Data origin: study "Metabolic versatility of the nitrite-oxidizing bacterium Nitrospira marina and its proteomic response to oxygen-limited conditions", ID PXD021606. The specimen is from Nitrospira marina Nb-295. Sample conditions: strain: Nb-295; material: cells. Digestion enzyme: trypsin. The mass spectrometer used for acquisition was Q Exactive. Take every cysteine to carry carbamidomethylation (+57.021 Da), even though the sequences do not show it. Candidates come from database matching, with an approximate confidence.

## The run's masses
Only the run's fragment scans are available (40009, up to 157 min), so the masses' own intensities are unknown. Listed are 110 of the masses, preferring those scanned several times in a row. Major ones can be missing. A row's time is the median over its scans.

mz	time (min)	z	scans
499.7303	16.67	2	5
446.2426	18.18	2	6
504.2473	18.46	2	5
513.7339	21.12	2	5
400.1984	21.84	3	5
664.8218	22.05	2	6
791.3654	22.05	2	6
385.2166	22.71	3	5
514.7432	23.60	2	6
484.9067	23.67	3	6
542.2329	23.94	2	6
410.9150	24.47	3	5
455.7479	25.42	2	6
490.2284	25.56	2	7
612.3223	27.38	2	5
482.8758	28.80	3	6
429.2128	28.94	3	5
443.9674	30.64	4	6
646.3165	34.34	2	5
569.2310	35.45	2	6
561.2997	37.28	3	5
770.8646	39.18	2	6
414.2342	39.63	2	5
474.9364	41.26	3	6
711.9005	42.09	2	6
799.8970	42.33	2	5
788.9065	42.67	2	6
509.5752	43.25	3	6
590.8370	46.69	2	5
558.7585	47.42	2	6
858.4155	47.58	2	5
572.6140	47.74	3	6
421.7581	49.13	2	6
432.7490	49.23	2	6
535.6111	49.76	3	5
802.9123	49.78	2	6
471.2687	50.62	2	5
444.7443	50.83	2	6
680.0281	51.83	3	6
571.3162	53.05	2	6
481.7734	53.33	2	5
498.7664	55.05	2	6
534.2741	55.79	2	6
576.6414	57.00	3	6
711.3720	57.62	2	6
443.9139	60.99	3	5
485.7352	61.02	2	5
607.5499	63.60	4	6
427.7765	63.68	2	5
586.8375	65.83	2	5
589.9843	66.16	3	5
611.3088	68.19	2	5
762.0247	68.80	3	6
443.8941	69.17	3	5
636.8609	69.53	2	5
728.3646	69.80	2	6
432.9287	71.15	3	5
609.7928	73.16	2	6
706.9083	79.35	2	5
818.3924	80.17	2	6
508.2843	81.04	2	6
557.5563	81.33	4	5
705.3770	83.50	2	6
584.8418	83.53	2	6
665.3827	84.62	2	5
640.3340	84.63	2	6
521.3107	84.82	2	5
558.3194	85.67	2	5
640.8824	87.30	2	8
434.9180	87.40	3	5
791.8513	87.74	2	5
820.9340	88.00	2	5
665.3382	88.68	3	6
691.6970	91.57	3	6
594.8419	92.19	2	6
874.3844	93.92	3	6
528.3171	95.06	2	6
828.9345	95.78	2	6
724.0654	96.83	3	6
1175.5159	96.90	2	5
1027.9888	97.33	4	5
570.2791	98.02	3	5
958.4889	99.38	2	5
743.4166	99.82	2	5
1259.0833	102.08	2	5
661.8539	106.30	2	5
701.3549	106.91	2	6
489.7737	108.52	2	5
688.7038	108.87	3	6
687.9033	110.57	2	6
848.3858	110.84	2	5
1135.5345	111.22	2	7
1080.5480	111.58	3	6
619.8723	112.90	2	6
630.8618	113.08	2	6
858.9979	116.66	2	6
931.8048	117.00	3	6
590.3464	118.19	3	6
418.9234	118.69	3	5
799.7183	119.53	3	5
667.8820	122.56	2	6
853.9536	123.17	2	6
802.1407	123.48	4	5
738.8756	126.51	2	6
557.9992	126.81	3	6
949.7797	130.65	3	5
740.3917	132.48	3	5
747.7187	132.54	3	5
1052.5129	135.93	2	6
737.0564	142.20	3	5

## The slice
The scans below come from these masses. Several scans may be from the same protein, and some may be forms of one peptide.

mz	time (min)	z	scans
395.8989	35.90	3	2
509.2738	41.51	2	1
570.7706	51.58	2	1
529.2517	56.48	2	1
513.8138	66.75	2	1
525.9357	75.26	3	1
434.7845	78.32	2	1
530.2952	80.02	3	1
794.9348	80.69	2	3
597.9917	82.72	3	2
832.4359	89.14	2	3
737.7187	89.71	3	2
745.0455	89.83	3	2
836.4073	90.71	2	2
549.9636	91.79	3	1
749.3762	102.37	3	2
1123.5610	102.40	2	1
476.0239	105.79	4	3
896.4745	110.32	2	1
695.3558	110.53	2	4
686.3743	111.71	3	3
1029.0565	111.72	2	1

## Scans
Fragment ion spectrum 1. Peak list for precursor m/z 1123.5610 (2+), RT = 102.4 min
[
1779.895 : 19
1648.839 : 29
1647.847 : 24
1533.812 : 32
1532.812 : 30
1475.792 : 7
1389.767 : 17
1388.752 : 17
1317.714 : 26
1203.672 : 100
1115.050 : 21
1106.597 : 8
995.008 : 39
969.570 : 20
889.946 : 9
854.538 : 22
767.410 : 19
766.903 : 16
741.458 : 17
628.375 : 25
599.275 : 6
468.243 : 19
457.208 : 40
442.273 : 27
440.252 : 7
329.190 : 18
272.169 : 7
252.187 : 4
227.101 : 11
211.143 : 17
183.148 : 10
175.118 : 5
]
Fragment ions: 628.38 = y6 | 741.46 = y7 +L | 854.54 = y8 +I | 969.57 = y9 +D | 1203.67 = y11 +PH | 1317.71 = y12 +N | 1388.75 = y13 +A | 1475.79 = y14 +S | 1532.81 = y15 +G | 766.90 = y15 2+ | 1647.85 = y16 +D | 889.95 = y17 2+ +M | 995.01 = y19 2+ +PL | 468.24 = b5 | 599.28 = b6 +M | 440.25 = a5 | 1115.05 = prec-NH3 2+ | 183.15 = internal-PL-CO | 211.14 = internal-PL | 227.10 = internal-EP | 767.41 = y15 2+ iso1 | 1389.77 = y13 iso1 | 1533.81 = y15 iso1 | 1648.84 = y16 iso1
Match: AGEPLMDGSANPHDILDVLGPK, confident, 99%
Protein: DNA-directed RNA polymerase subunit beta' (rpoC, D8PCU5, Nitrospira defluvii)

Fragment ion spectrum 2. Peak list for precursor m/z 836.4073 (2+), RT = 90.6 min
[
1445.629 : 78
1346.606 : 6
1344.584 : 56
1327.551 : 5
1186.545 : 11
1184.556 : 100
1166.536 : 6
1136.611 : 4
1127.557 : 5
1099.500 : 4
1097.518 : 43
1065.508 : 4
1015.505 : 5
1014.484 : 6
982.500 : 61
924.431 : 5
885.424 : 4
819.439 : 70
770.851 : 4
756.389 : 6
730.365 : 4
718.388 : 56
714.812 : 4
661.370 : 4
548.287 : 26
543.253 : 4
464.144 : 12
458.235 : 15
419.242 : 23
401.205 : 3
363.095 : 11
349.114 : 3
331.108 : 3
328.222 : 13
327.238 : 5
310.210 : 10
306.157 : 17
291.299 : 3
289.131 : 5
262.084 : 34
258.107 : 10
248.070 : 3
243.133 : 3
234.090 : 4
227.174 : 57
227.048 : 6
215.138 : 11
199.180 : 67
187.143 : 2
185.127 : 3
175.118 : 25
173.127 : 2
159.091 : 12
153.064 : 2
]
Fragment ions: 175.12 = y1 +R | 306.16 = y2 +M | 419.24 = y3 +I | 548.29 = y4 +E | 661.37 = y5 +L | 718.39 = y6 +G | 819.44 = y7 +T | 982.50 = y8 +Y | 1097.52 = y9 +D | 1184.56 = y10 +S | 1344.58 = y11 +C | 1445.63 = y12 +T | 227.17 = b2 +LL | 328.22 = b3 +T | 289.13 = y2-NH3 | 1166.54 = y10-H2O | 1327.55 = y11-NH3 | 714.81 = y12-NH3 2+ | 770.85 = y13-H2O 2+ | 310.21 = b3-H2O | 199.18 = a2 | 187.14 = internal-LT-CO | 215.14 = internal-LT | 234.09 = internal-TC-CO | 243.13 = internal-LE | 248.07 = internal-CS | 262.08 = internal-TC | 331.11 = internal-TCS-H2O | 349.11 = internal-TCS | 363.10 = internal-CSD | 464.14 = internal-TCSD
Match: LLTCSDYTGLEIMR, confident, 99%
Protein: L-aspartate oxidase (NSPZN2_10474, A0ABM8QGR8, Nitrospira defluvii)

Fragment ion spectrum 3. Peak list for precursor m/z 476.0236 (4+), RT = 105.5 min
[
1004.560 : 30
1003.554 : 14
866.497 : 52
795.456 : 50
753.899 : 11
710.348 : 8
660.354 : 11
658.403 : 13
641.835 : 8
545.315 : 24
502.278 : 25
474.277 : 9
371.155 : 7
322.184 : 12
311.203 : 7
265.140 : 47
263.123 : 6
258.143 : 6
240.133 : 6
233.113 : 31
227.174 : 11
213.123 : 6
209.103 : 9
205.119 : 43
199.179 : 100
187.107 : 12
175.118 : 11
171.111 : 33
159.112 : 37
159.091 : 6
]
Fragment ions: nothing assigned
Match: no confident match

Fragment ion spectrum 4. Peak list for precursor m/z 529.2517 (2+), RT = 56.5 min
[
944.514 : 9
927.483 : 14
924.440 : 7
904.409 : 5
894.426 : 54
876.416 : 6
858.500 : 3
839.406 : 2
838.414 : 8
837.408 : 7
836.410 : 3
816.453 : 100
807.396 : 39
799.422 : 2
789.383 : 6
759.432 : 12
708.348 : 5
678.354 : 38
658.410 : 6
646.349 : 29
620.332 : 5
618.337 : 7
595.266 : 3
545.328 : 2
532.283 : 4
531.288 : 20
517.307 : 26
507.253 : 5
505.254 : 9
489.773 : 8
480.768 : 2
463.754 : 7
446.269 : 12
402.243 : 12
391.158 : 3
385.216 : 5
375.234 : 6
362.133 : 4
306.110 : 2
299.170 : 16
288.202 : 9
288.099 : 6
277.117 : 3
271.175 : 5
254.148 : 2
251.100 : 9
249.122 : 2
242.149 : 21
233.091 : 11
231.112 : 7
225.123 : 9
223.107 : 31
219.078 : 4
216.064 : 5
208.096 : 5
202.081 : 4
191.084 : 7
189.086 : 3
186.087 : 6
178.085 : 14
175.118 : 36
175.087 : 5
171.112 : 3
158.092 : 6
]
Fragment ions: 175.12 = y1 +R | 288.20 = y2 +L | 402.24 = y3 +N | 531.29 = y4 +E | 678.35 = y5 +F | 807.40 = y6 +E | 894.43 = y7 +S | 251.10 = b2 +YS | 158.09 = y1-NH3 | 271.18 = y2-NH3 | 385.22 = y3-NH3 | 789.38 = y6-H2O | 876.42 = y7-H2O | 233.09 = b2-H2O | 362.13 = b3-H2O | 223.11 = a2 | 249.12 = internal-EF-CO | 277.12 = internal-EF | 391.16 = internal-FEN
Match: YSEFENLR, confident, 99%
Protein: Proteasome subunit alpha (prcA, A0A0K2GH61, Nitrospira moscoviensis)

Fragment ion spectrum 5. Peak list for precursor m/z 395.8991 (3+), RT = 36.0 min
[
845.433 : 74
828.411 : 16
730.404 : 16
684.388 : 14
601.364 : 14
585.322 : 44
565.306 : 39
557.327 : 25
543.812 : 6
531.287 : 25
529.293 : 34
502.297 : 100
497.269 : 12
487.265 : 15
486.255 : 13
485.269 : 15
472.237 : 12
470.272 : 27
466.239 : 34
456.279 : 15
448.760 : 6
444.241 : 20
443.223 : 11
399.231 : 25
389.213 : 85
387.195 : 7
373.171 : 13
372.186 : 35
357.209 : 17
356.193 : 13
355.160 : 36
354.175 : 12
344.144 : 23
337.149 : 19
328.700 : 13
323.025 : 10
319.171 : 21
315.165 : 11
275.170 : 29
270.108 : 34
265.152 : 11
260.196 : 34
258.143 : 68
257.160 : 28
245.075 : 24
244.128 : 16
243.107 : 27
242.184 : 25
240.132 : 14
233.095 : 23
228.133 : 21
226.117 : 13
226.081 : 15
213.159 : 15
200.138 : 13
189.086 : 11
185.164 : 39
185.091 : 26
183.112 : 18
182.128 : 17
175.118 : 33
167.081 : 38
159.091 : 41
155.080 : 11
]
Fragment ions: 275.17 = y2 +QK | 389.21 = y3 +N | 502.30 = y4 +L | 601.36 = y5 +V | 730.40 = y6 +E | 845.43 = y7 +D | 487.27 = y8 2+ +K | 543.81 = y9 2+ +L | 213.16 = b2 +VL | 456.28 = b4 +KD | 585.32 = b5 +E | 684.39 = b6 +V | 257.16 = y2-H2O | 258.14 = y2-NH3 | 372.19 = y3-NH3 | 485.27 = y4-NH3 | 828.41 = y7-NH3 | 185.16 = a2 | 557.33 = a5 | 344.14 = internal-DEV | 355.16 = internal-KDE-H2O | 356.19 = internal-LNQ | 357.21 = internal-LKD | 373.17 = internal-KDE | 472.24 = internal-KDEV | 486.26 = internal-LKDE
Match: VLKDEVLNQK, tentative, 60%; or VLKDEVINQK, tentative, 40%
I/L variants: identical fragment masses.
Protein: L-aspartate oxidase (NSPZN2_10474, A0ABM8QGR8, Nitrospira defluvii)

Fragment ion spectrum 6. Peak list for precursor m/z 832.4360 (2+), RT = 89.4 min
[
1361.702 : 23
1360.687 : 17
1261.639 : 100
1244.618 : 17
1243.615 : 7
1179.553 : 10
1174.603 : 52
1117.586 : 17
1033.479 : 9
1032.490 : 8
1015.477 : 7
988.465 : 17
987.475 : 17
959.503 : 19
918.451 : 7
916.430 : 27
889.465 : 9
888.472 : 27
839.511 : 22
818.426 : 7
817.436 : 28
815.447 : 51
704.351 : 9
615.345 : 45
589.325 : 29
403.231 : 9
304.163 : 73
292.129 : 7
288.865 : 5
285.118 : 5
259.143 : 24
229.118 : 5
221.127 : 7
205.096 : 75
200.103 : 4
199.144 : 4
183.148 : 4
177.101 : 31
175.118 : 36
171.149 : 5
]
Fragment ions: 175.12 = y1 +R | 589.33 = y5 | 704.35 = y6 +D | 817.44 = y7 +L | 888.47 = y8 +A | 959.50 = y9 +A | 1117.59 = y11 +GT | 1174.60 = y12 +G | 205.10 = b2 +GF | 304.16 = b3 +V | 403.23 = b4 +V | 1261.64 = b14 | 1360.69 = b15 +V | 1244.62 = y13-NH3 | 1243.62 = b14-H2O | 177.10 = a2 | 171.15 = internal-VV-CO | 199.14 = internal-VV | 229.12 = internal-LD | 1361.70 = b15 iso1
Match: GFVVSGGTAALDSVVER, confident, 99%
Protein: 2-oxoglutarate:ferredoxin oxidoreductase, gamma subunit (forC, A0A0K2G856, Nitrospira moscoviensis)

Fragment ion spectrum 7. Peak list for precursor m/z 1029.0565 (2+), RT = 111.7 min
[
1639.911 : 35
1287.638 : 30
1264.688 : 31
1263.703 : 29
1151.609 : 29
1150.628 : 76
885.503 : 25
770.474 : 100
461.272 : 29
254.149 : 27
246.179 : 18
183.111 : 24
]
Fragment ions: 246.18 = y2 +VK | 461.27 = y4 +SQ | 770.47 = y7 +PVL | 885.50 = y8 +D | 1150.63 = y10 +HQ | 1263.70 = y11 +L | 1287.64 = b11 | 183.11 = b2-H2O | 254.15 = b3-H2O
Match: LSAFFDILHQDPVLSQVK, fairly confident, 90%
Protein: Glycogen operon protein GlgX-like protein (glgX, A0A0K2GH55, Nitrospira moscoviensis)

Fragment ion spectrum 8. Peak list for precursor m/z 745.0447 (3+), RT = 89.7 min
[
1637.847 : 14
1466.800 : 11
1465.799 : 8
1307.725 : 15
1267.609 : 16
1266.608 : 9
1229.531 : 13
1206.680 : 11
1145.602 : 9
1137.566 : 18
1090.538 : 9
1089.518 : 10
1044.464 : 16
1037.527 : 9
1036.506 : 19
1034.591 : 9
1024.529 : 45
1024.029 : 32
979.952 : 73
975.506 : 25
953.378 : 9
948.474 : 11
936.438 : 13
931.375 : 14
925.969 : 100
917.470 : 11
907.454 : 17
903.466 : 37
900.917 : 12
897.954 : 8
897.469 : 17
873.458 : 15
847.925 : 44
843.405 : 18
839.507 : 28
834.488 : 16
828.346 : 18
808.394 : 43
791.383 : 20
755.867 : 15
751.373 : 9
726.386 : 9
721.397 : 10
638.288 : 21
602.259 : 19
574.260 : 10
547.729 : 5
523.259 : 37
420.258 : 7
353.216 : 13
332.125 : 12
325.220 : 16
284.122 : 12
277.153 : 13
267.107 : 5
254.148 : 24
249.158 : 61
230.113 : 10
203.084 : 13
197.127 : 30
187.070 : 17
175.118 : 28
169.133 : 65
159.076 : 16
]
Fragment ions: 175.12 = y1 +R | 903.47 = y8 | 755.87 = y14 2+ | 791.38 = y15 2+ +A | 847.93 = y16 2+ +I | 925.97 = y18 2+ +GV | 975.51 = y19 2+ +V | 1024.03 = y20 2+ +P | 187.07 = b2 +GE | 284.12 = b3 +P | 159.08 = a2 | 254.15 = internal-PVG | 353.22 = internal-PVGV | 1024.53 = y20 2+ iso1
Match: GEPVGVIAAQSIGEPGTQLTMR, carrying a sodium ion in place of a proton (+21.982 Da) at an undetermined site, tentative, 40%
Protein: DNA-directed RNA polymerase subunit beta' (rpoC, D8PCU5, Nitrospira defluvii), if the peptide is right

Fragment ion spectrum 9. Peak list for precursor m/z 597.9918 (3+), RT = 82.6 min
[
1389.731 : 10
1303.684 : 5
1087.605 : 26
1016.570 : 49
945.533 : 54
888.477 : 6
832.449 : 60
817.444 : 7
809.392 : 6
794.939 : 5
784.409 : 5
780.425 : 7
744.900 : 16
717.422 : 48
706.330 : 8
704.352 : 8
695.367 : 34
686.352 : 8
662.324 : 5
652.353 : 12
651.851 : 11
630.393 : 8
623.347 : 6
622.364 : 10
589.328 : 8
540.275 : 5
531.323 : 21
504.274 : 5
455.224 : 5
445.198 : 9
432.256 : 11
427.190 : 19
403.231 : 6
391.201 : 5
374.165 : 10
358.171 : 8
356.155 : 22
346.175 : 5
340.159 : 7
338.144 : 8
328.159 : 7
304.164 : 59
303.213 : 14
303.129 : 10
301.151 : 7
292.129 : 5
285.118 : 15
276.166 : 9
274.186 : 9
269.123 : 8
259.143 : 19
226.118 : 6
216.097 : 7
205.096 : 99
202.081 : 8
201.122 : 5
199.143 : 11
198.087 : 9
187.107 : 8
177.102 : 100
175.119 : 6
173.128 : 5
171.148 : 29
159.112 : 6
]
Compared with scan 6, this peptide measures about 128.10 Da heavier. The peaks in common include that scan's b2, b3 and b4. Moved by the same mass: that scan's y1 to 303.21 (y2 here), y5 to 717.42 (y6 here), y6 to 832.45 (y7 here), y7 to 945.53 (y8 here), y8 to 1016.57 (y9 here).
Fragment ions: 303.21 = y2 +RK | 432.26 = y3 +E | 531.32 = y4 +V | 630.39 = y5 +V | 717.42 = y6 +S | 832.45 = y7 +D | 945.53 = y8 +L | 1016.57 = y9 +A | 1087.61 = y10 +A | 623.35 = y12 2+ +GT | 651.85 = y13 2+ +G | 1389.73 = y14 +S | 695.37 = y14 2+ | 744.90 = y15 2+ +V | 205.10 = b2 +GF | 304.16 = b3 +V | 403.23 = b4 +V | 177.10 = a2 | 159.11 = internal-VS-CO | 171.15 = internal-VV-CO | 187.11 = internal-VS | 198.09 = internal-GGT-H2O | 199.14 = internal-VV | 202.08 = internal-SGG | 216.10 = internal-GGT | 301.15 = internal-VSGG | 303.13 = internal-SGGT | 652.35 = y13 2+ iso1
Match: GFVVSGGTAALDSVVERK, confident, 99%
Protein: 2-oxoglutarate:ferredoxin oxidoreductase, gamma subunit (forC, A0A0K2G856, Nitrospira moscoviensis)

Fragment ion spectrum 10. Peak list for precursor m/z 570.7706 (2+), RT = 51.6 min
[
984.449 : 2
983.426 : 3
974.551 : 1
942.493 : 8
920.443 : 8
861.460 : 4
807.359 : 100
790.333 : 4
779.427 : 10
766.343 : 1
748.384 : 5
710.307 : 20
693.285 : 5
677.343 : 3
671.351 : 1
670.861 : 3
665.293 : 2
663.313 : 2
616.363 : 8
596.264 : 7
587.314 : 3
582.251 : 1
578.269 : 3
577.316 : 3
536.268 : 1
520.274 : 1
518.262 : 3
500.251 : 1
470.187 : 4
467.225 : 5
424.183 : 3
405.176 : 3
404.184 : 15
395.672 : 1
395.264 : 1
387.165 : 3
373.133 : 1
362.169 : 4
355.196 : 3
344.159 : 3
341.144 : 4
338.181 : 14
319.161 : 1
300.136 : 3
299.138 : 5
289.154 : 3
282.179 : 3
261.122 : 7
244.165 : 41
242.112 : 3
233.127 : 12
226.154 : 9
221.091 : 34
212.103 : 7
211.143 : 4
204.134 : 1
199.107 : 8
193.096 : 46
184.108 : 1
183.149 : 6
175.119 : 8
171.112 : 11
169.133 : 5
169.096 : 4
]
Fragment ions: 175.12 = y1 +R | 338.18 = y2 +Y | 467.23 = y3 +E | 596.26 = y4 +E | 710.31 = y5 +N | 807.36 = y6 +P | 404.18 = y6 2+ | 920.44 = y7 +L | 221.09 = b2 +GY | 693.29 = y5-NH3 | 790.33 = y6-NH3 | 395.67 = y6-NH3 2+ | 193.10 = a2 | 183.15 = internal-LP-CO | 184.11 = internal-PN-CO | 211.14 = internal-LP | 212.10 = internal-PN | 341.14 = internal-PNE | 373.13 = internal-NEE | 470.19 = internal-PNEE
Match: GYLPNEEYR, confident, 99%
Protein: Probable inorganic carbon transporter subunit DabA (dabA, A0A0K2GFM1, Nitrospira moscoviensis)

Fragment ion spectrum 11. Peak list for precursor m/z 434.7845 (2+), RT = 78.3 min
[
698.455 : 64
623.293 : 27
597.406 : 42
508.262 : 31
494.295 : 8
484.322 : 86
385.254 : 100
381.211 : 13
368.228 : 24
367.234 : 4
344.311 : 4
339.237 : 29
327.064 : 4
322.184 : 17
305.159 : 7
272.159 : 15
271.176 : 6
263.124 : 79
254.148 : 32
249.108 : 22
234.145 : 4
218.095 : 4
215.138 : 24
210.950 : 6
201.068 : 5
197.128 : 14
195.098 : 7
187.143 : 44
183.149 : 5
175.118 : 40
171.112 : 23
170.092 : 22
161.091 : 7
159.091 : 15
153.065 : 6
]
Fragment ions: 175.12 = y1 +R | 385.25 = y3 +PL | 597.41 = y5 +LV | 698.46 = y6 +T | 171.11 = b2 +GL | 272.16 = b3 +T | 271.18 = y2-NH3 | 368.23 = y3-NH3 | 254.15 = b3-H2O | 367.23 = b4-H2O | 187.14 = internal-LT-CO | 197.13 = internal-VP | 215.14 = internal-LT
Match: GLTLVPLR, fairly confident, 95%
Protein: SsrA-binding protein (smpB, A0A0K2G668, Nitrospira moscoviensis)

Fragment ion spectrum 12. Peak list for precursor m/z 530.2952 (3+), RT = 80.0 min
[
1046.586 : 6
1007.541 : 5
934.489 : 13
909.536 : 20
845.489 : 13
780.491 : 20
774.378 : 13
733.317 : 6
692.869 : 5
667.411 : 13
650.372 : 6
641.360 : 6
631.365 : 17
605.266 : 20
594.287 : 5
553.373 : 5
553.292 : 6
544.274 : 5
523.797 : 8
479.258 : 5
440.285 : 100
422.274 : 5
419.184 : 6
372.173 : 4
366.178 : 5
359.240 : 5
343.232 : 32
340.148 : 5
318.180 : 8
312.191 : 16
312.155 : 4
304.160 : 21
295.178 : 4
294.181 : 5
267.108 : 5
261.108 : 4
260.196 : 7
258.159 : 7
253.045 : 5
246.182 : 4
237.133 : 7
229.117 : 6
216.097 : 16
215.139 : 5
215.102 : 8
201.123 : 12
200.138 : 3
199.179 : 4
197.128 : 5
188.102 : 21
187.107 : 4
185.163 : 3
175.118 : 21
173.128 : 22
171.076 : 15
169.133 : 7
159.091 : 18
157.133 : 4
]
Fragment ions: 246.18 = y2 +VK | 343.23 = y3 +P | 440.29 = y4 +P | 553.37 = y5 +L | 667.41 = y6 +N | 780.49 = y7 +L | 909.54 = y8 +E | 1046.59 = y9 +H | 523.80 = y9 2+ | 216.10 = b2 +NT | 422.27 = y4-H2O | 188.10 = a2 | 294.18 = internal-PPV | 366.18 = internal-VHE | 479.26 = internal-IVHE
Match: NTDIVHELNLPPVK, confident, 99%
Protein: Iron-sulfur cluster assembly scaffold protein IscU (iscU, A0ABM8QL31, Nitrospira defluvii)

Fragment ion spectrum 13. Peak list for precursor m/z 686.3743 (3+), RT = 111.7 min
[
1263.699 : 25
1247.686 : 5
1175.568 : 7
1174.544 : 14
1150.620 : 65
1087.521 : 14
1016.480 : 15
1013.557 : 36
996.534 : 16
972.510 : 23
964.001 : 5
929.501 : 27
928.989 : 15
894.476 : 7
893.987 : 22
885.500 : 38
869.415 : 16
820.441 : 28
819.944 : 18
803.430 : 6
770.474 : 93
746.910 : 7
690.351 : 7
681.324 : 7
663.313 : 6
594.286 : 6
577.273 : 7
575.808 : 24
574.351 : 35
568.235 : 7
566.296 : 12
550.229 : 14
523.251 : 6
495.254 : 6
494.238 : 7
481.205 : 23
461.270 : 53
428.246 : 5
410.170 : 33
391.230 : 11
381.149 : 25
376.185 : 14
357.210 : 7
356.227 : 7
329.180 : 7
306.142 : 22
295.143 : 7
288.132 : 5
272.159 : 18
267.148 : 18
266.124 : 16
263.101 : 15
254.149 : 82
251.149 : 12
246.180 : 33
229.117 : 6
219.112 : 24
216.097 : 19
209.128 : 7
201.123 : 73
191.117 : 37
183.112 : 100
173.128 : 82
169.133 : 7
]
Same neutral mass as scan 7, in a different charge state and at about the same time. Recurring here: scan 7's y2, y4, y7, y8, y10 and y11.
Fragment ions: 246.18 = y2 +VK | 461.27 = y4 +SQ | 574.35 = y5 +L | 770.47 = y7 +PV | 885.50 = y8 +D | 1013.56 = y9 +Q | 1150.62 = y10 +H | 575.81 = y10 2+ | 1263.70 = y11 +L | 819.94 = y14 2+ +FDI | 928.99 = y16 2+ +AF | 972.51 = y17 2+ +S | 201.12 = b2 +LS | 272.16 = b3 +A | 566.30 = b5 +FF | 681.32 = b6 +D | 356.23 = y3-H2O | 357.21 = y3-NH3 | 996.53 = y9-NH3 | 964.00 = y17-NH3 2+ | 183.11 = b2-H2O | 254.15 = b3-H2O | 663.31 = b6-H2O | 173.13 = a2 | 191.12 = internal-AF-CO | 216.10 = internal-SQ | 219.11 = internal-AF | 229.12 = internal-DI | 251.15 = internal-LH | 263.10 = internal-FD | 266.12 = internal-HQ | 267.15 = internal-FF-CO | 288.13 = internal-SAF-H2O | 295.14 = internal-FF | 306.14 = internal-SAF | 329.18 = internal-LSQ | 376.19 = internal-FDI | 381.15 = internal-HQD | 410.17 = internal-FFD | 428.25 = internal-VLSQ | 481.21 = internal-AFFD | 523.25 = internal-FFDI | 820.44 = y14 2+ iso1
Match: LSAFFDILHQDPVLSQVK, confident, 99%
Protein: Glycogen operon protein GlgX-like protein (glgX, A0A0K2GH55, Nitrospira moscoviensis)

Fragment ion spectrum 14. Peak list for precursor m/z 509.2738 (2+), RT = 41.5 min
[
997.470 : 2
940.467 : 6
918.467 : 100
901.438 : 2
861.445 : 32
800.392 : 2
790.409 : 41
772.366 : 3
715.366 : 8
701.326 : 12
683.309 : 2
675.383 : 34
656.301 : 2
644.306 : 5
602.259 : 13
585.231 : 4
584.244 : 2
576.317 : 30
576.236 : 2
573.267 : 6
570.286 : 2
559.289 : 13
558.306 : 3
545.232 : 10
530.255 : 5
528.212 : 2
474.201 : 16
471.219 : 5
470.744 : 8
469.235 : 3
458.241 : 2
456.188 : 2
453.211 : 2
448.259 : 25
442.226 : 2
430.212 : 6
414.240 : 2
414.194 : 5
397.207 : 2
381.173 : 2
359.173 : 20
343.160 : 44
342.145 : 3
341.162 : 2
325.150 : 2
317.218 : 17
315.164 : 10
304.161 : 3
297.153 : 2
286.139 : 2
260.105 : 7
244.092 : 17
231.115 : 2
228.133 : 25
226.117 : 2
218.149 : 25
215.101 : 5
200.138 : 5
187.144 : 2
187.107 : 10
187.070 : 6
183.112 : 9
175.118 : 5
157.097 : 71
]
Fragment ions: 218.15 = y2 +AK | 317.22 = y3 +V | 448.26 = y4 +M | 576.32 = y5 +Q | 675.38 = y6 +V | 790.41 = y7 +N(+0.98) | 861.45 = y8 +A | 918.47 = y9 +G | 157.10 = b2 +VG | 228.13 = b3 +A | 343.16 = b4 +N(+0.98) | 442.23 = b5 +V | 570.29 = b6 +Q | 701.33 = b7 +M | 800.39 = b8 +V | 559.29 = y5-NH3 | 901.44 = y9-NH3 | 325.15 = b4-H2O | 683.31 = b7-H2O | 200.14 = a3 | 315.16 = a4 | 187.07 = internal-AN(+0.98) | 187.11 = internal-N(+0.98)V-CO | 215.10 = internal-N(+0.98)V | 231.12 = internal-MV | 244.09 = internal-GAN(+0.98) | 260.11 = internal-QM | 286.14 = internal-AN(+0.98)V | 359.17 = internal-VQM | 414.19 = internal-AN(+0.98)VQ | 430.21 = internal-QMVA | 458.24 = internal-VQMV | 474.20 = internal-N(+0.98)VQM
Match: VGAN(+0.98)VQMVAK, confident, 99%
Protein: UDP-glucose 6-dehydrogenase (udg, A0A0K2GIT0, Nitrospira moscoviensis)

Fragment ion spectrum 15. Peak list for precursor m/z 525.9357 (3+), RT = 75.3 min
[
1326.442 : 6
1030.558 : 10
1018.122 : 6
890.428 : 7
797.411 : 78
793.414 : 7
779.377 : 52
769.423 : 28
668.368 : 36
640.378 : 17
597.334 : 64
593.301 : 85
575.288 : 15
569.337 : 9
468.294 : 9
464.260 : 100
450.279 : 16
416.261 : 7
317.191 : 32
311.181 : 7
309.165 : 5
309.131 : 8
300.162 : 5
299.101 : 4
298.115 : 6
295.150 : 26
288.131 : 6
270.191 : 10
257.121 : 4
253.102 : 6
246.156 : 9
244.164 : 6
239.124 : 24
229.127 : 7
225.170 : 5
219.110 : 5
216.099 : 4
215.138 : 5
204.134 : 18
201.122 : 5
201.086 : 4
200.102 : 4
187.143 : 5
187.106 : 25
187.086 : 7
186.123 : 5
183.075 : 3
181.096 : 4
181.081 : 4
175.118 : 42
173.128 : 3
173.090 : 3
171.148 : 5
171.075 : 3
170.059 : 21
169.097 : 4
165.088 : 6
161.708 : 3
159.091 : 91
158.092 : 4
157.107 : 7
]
Fragment ions: 175.12 = y1 +R | 246.16 = y2 +A | 317.19 = y3 +A | 464.26 = y4 +F | 593.30 = y5 +E | 779.38 = y6 +W | 270.19 = b2 +RL | 468.29 = b4 +PT | 597.33 = b5 +E | 668.37 = b6 +A | 797.41 = b7 +E | 157.11 = y1-H2O | 158.09 = y1-NH3 | 229.13 = y2-NH3 | 300.16 = y3-NH3 | 575.29 = y5-H2O | 450.28 = b4-H2O | 569.34 = a5 | 640.38 = a6 | 173.09 = internal-EA-CO | 183.08 = internal-EA-H2O | 201.09 = internal-EA | 219.11 = internal-FA | 159.09 = immonium W
Match: RLPTEAEWEFAAR, confident, 99%
Protein: FGE-sulfatase domain-containing protein (NSPZN2_11586, A0ABM8QW46, Nitrospira defluvii)

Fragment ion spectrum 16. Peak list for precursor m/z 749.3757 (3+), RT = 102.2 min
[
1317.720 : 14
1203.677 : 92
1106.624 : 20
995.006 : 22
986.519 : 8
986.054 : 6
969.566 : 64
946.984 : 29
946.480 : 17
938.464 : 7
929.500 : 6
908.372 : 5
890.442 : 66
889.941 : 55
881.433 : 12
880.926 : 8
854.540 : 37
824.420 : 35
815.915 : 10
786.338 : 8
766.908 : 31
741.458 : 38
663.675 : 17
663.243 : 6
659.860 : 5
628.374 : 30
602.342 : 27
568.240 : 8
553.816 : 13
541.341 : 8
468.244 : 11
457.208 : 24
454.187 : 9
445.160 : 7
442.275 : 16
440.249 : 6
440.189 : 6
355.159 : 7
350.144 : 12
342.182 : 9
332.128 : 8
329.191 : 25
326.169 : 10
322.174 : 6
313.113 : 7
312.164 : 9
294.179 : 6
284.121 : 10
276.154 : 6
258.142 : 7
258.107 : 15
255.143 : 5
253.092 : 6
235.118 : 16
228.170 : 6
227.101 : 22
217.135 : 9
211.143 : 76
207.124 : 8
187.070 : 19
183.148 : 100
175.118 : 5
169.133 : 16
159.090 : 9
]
The same neutral mass as scan 1, at another charge and at about the same time. Shared peaks include that scan's y7, y8, y9, y11, y12, y15 2+, y17 2+ and y19 2+.
Fragment ions: 628.37 = y6 | 741.46 = y7 +L | 854.54 = y8 +I | 969.57 = y9 +D | 1106.62 = y10 +H | 553.82 = y10 2+ | 1203.68 = y11 +P | 602.34 = y11 2+ | 1317.72 = y12 +N | 766.91 = y15 2+ +GSA | 824.42 = y16 2+ +D | 889.94 = y17 2+ +M | 946.48 = y18 2+ +L | 995.01 = y19 2+ +P | 663.68 = y19 3+ | 258.11 = b3 +AGE | 355.16 = b4 +P | 468.24 = b5 +L | 815.92 = y16-NH3 2+ | 880.93 = y17-H2O 2+ | 881.43 = y17-NH3 2+ | 440.25 = a5 | 183.15 = internal-PL-CO | 187.07 = internal-GE | 207.12 = internal-PH-CO | 211.14 = internal-PL | 235.12 = internal-PH | 253.09 = internal-HD | 890.44 = y17 2+ iso1 | 946.98 = y18 2+ iso1
Match: AGEPLMDGSANPHDILDVLGPK, confident, 99%
Protein: DNA-directed RNA polymerase subunit beta' (rpoC, D8PCU5, Nitrospira defluvii)

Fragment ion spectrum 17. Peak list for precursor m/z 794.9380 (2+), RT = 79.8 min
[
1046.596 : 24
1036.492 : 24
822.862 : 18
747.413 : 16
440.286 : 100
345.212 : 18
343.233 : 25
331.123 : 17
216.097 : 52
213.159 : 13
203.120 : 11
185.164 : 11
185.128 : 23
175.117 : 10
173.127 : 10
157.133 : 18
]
Same neutral mass as scan 12, in a different charge state and at about the same time. Recurring here: scan 12's b2, y3, y4 and y9.
Fragment ions: 343.23 = y3 +PVK | 440.29 = y4 +P | 1046.60 = y9 | 216.10 = b2 +NT | 331.12 = b3 +D | 185.16 = internal-IV-CO | 213.16 = internal-IV
Match: NTDIVHELNLPPVK, fairly confident, 90%
Protein: Iron-sulfur cluster assembly scaffold protein IscU (iscU, A0ABM8QL31, Nitrospira defluvii)

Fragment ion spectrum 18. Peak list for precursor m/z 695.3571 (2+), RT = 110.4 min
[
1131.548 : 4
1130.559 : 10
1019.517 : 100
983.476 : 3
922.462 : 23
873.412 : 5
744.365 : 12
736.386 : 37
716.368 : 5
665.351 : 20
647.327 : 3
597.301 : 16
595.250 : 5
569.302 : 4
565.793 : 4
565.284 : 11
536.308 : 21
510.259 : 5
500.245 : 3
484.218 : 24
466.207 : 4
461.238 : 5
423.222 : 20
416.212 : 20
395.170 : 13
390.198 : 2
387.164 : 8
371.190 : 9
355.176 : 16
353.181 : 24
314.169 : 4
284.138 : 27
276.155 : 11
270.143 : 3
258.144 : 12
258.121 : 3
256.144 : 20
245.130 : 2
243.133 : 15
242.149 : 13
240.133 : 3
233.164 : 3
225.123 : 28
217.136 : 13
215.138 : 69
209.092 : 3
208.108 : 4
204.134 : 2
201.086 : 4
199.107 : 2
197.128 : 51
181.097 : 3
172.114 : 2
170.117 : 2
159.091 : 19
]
Fragment ions: nothing assigned
Match: unknown

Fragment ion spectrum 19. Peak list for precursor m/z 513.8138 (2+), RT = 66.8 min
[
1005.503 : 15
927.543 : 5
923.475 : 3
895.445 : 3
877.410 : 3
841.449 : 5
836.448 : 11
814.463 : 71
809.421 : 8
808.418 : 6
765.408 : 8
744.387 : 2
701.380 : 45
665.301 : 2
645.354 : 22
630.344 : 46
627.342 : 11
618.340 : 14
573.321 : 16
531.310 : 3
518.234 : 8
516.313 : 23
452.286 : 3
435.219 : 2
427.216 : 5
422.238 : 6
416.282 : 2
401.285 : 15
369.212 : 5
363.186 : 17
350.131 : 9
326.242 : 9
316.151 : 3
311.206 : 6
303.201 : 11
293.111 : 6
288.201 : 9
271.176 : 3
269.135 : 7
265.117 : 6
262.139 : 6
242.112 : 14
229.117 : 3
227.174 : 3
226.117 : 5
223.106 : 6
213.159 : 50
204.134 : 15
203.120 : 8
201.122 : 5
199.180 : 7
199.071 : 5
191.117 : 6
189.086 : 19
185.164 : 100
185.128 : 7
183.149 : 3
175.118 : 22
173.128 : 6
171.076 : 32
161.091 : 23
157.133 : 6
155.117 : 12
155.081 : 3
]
Fragment ions: 262.14 = y2 +DK | 363.19 = y3 +T | 573.32 = y5 +PL | 630.34 = y6 +G | 701.38 = y7 +A | 814.46 = y8 +L | 927.54 = y9 +I | 213.16 = b2 +VI | 326.24 = b3 +L | 185.16 = a2 | 155.08 = internal-GP | 157.13 = internal-LA-CO | 185.13 = internal-LA | 199.18 = internal-IL-CO | 226.12 = internal-AGP | 227.17 = internal-IL | 369.21 = internal-GPLT | 427.22 = internal-PLTD
Match: VILAGPLTDK, confident, 99%
Protein: YciI-like protein (NITMOv2_0817, A0A0K2G9H3, Nitrospira moscoviensis)

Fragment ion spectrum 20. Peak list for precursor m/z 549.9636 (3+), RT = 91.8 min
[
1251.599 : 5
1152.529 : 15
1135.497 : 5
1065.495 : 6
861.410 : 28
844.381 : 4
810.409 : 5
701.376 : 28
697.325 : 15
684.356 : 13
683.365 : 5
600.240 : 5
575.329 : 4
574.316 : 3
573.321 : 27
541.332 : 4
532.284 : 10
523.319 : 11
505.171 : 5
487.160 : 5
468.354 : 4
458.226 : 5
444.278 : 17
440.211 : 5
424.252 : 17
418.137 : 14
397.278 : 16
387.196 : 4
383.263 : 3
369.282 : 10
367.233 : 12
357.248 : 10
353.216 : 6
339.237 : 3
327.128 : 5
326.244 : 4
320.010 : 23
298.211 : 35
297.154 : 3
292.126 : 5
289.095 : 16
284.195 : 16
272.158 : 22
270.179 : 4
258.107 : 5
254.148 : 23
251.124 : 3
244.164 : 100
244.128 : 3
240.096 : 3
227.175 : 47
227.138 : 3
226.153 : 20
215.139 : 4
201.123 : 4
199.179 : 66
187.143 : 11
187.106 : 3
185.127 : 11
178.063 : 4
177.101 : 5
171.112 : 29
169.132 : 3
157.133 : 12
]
Fragment ions: 244.16 = y2 +PK | 357.25 = y3 +L | 444.28 = y4 +S | 573.32 = y5 +E | 701.38 = y6 +Q | 861.41 = y7 +C | 1065.50 = y9 +GF | 1152.53 = y10 +S | 1251.60 = y11 +V | 227.18 = b2 +LI | 298.21 = b3 +A | 397.28 = b4 +V | 226.15 = y2-H2O | 227.14 = y2-NH3 | 339.24 = y3-H2O | 683.37 = y6-H2O | 684.36 = y6-NH3 | 844.38 = y7-NH3 | 1135.50 = y10-NH3 | 199.18 = a2 | 369.28 = a4 | 157.13 = internal-IA-CO | 171.11 = internal-AV | 185.13 = internal-IA | 187.11 = internal-VS | 201.12 = internal-SL | 240.10 = internal-QE-H2O | 244.13 = internal-VSG | 258.11 = internal-QE | 270.18 = internal-AVV | 284.20 = internal-IAV | 289.10 = internal-CQ | 292.13 = internal-SGF | 383.26 = internal-IAVV | 418.14 = internal-CQE | 458.23 = internal-QESL | 505.17 = internal-CQES
Match: LIAVVSGFCQESLPK, confident, 99%
Protein: a variant or close relative of ATP citrate lyase, alpha subunit (aclA, A0A0K2G940, Nitrospira moscoviensis)

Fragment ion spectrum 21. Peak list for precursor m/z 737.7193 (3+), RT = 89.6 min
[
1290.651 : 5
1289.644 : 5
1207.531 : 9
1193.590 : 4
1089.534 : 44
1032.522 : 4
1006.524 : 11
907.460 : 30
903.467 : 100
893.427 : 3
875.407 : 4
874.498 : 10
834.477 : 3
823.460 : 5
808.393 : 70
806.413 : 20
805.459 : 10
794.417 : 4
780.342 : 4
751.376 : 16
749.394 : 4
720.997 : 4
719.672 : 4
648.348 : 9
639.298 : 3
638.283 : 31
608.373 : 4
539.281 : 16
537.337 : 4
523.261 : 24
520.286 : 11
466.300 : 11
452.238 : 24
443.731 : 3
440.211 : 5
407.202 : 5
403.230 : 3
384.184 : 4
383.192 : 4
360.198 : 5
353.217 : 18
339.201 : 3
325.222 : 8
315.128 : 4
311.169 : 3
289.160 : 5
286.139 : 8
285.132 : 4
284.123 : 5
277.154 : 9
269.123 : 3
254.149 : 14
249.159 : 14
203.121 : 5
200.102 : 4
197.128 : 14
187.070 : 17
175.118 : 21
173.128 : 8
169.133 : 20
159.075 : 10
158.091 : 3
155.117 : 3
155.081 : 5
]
Fragment ions: 175.12 = y1 +R | 407.20 = y3 +TM | 520.29 = y4 +L | 648.35 = y5 +Q | 749.39 = y6 +T | 806.41 = y7 +G | 903.47 = y8 +P | 452.24 = y8 2+ | 1032.52 = y9 +E | 1089.53 = y10 +G | 1289.64 = y12 +SI | 187.07 = b2 +GE | 284.12 = b3 +P | 383.19 = b4 +V | 440.21 = b5 +G | 539.28 = b6 +V | 158.09 = y1-NH3 | 1290.65 = b14-H2O | 159.08 = a2 | 155.08 = internal-PG | 169.13 = internal-PV-CO | 197.13 = internal-PV | 200.10 = internal-AQ | 254.15 = internal-PVG | 353.22 = internal-PVGV | 384.18 = internal-PGTQ | 466.30 = internal-PVGVI | 537.34 = internal-PVGVIA
Match: GEPVGVIAAQSIGEPGTQLTMR, confident, 99%
Protein: DNA-directed RNA polymerase subunit beta' (rpoC, D8PCU5, Nitrospira defluvii)

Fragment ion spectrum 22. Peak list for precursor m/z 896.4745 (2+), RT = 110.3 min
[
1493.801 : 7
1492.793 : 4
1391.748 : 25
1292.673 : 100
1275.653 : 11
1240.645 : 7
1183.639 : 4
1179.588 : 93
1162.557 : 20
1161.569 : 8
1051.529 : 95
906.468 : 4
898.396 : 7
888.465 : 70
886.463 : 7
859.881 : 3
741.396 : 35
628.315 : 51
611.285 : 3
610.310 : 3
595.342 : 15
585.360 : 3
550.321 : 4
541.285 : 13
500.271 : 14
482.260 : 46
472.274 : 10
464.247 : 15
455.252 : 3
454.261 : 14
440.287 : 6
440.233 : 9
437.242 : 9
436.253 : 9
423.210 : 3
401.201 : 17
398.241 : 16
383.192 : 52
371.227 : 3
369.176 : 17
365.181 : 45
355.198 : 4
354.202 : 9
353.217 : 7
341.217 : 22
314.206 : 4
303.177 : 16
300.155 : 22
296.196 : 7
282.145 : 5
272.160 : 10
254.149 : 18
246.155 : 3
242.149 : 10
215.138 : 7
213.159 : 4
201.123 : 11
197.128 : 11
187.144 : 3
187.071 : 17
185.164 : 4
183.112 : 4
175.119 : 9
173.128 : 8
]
Fragment ions: 175.12 = y1 +R | 246.16 = y2 +A | 303.18 = y3 +G | 440.23 = y4 +H | 541.29 = y5 +T | 628.32 = y6 +S | 741.40 = y7 +I | 888.47 = y8 +F | 1179.59 = y10 +QY | 1292.67 = y11 +L | 1391.75 = y12 +V | 1492.79 = y13 +T | 187.07 = b2 +EG | 300.16 = b3 +L | 401.20 = b4 +T | 500.27 = b5 +V | 423.21 = y4-NH3 | 610.31 = y6-H2O | 611.29 = y6-NH3 | 1161.57 = y10-H2O | 1162.56 = y10-NH3 | 1275.65 = y11-NH3 | 282.15 = b3-H2O | 383.19 = b4-H2O | 482.26 = b5-H2O | 595.34 = b6-H2O | 886.46 = b8-H2O | 272.16 = a3 | 472.27 = a5 | 173.13 = internal-TV-CO | 183.11 = internal-TV-H2O | 185.16 = internal-VL-CO | 187.14 = internal-LT-CO | 197.13 = internal-LT-H2O | 201.12 = internal-TV | 213.16 = internal-VL | 215.14 = internal-LT | 242.15 = internal-LQ | 296.20 = internal-LTV-H2O | 314.21 = internal-LTV | 341.22 = internal-VLQ | 371.23 = internal-GLTV
Match: EGLTVLQYFISTHGAR, confident, 99%
Protein: DNA-directed RNA polymerase subunit beta' (rpoC, D8PCU5, Nitrospira defluvii)

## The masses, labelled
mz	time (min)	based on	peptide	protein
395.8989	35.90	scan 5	VLKDEVLNQK (I or L uncertain)	L-aspartate oxidase (A0ABM8QGR8)
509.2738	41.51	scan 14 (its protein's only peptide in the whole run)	VGAN(+0.98)VQMVAK	udg (rests on one peptide)
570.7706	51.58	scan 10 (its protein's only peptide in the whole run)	GYLPNEEYR	dabA (rests on one peptide)
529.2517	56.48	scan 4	YSEFENLR	prcA
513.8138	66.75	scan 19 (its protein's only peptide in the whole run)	VILAGPLTDK	YciI-like protein (A0A0K2G9H3) (rests on one peptide)
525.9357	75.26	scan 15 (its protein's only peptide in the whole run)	RLPTEAEWEFAAR	FGE-sulfatase domain-containing protein (A0ABM8QW46) (rests on one peptide)
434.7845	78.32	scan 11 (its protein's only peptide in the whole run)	GLTLVPLR	smpB (rests on one peptide)
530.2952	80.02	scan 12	NTDIVHELNLPPVK	iscU
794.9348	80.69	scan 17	NTDIVHELNLPPVK	iscU
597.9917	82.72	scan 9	GFVVSGGTAALDSVVERK	forC
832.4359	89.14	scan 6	GFVVSGGTAALDSVVER	forC
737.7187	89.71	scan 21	GEPVGVIAAQSIGEPGTQLTMR	rpoC
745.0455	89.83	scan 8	GEPVGVIAAQSIGEPGTQLTMR and a sodium ion in place of a proton (+21.982 Da), position not fixed by the fragments (only a guess)	rpoC, if the peptide is right
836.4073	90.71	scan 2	LLTCSDYTGLEIMR	L-aspartate oxidase (A0ABM8QGR8)
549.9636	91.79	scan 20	LIAVVSGFCQESLPK	a variant or close relative of aclA
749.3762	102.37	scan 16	AGEPLMDGSANPHDILDVLGPK	rpoC
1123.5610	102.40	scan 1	AGEPLMDGSANPHDILDVLGPK	rpoC
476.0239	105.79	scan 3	unknown	-
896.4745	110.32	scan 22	EGLTVLQYFISTHGAR	rpoC
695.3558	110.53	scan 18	unknown	-
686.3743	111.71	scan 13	LSAFFDILHQDPVLSQVK	glgX
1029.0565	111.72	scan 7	LSAFFDILHQDPVLSQVK	glgX

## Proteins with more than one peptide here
- Scans 1, 16, 21 and 22: 3 peptides of DNA-directed RNA polymerase subunit beta' (rpoC, D8PCU5, Nitrospira defluvii). These scans cover residues 747-762, 894-915 and 1196-1217 of its 1396 residues. Scan 8 may belong here too.
- Scans 2 and 5: 2 peptides of L-aspartate oxidase (NSPZN2_10474, A0ABM8QGR8, Nitrospira defluvii). These scans cover residues 202-225 of its 533 residues.
- Scans 6 and 9: 2 peptides of 2-oxoglutarate:ferredoxin oxidoreductase, gamma subunit (forC, A0A0K2G856, Nitrospira moscoviensis). These scans cover residues 177-194 of its 239 residues.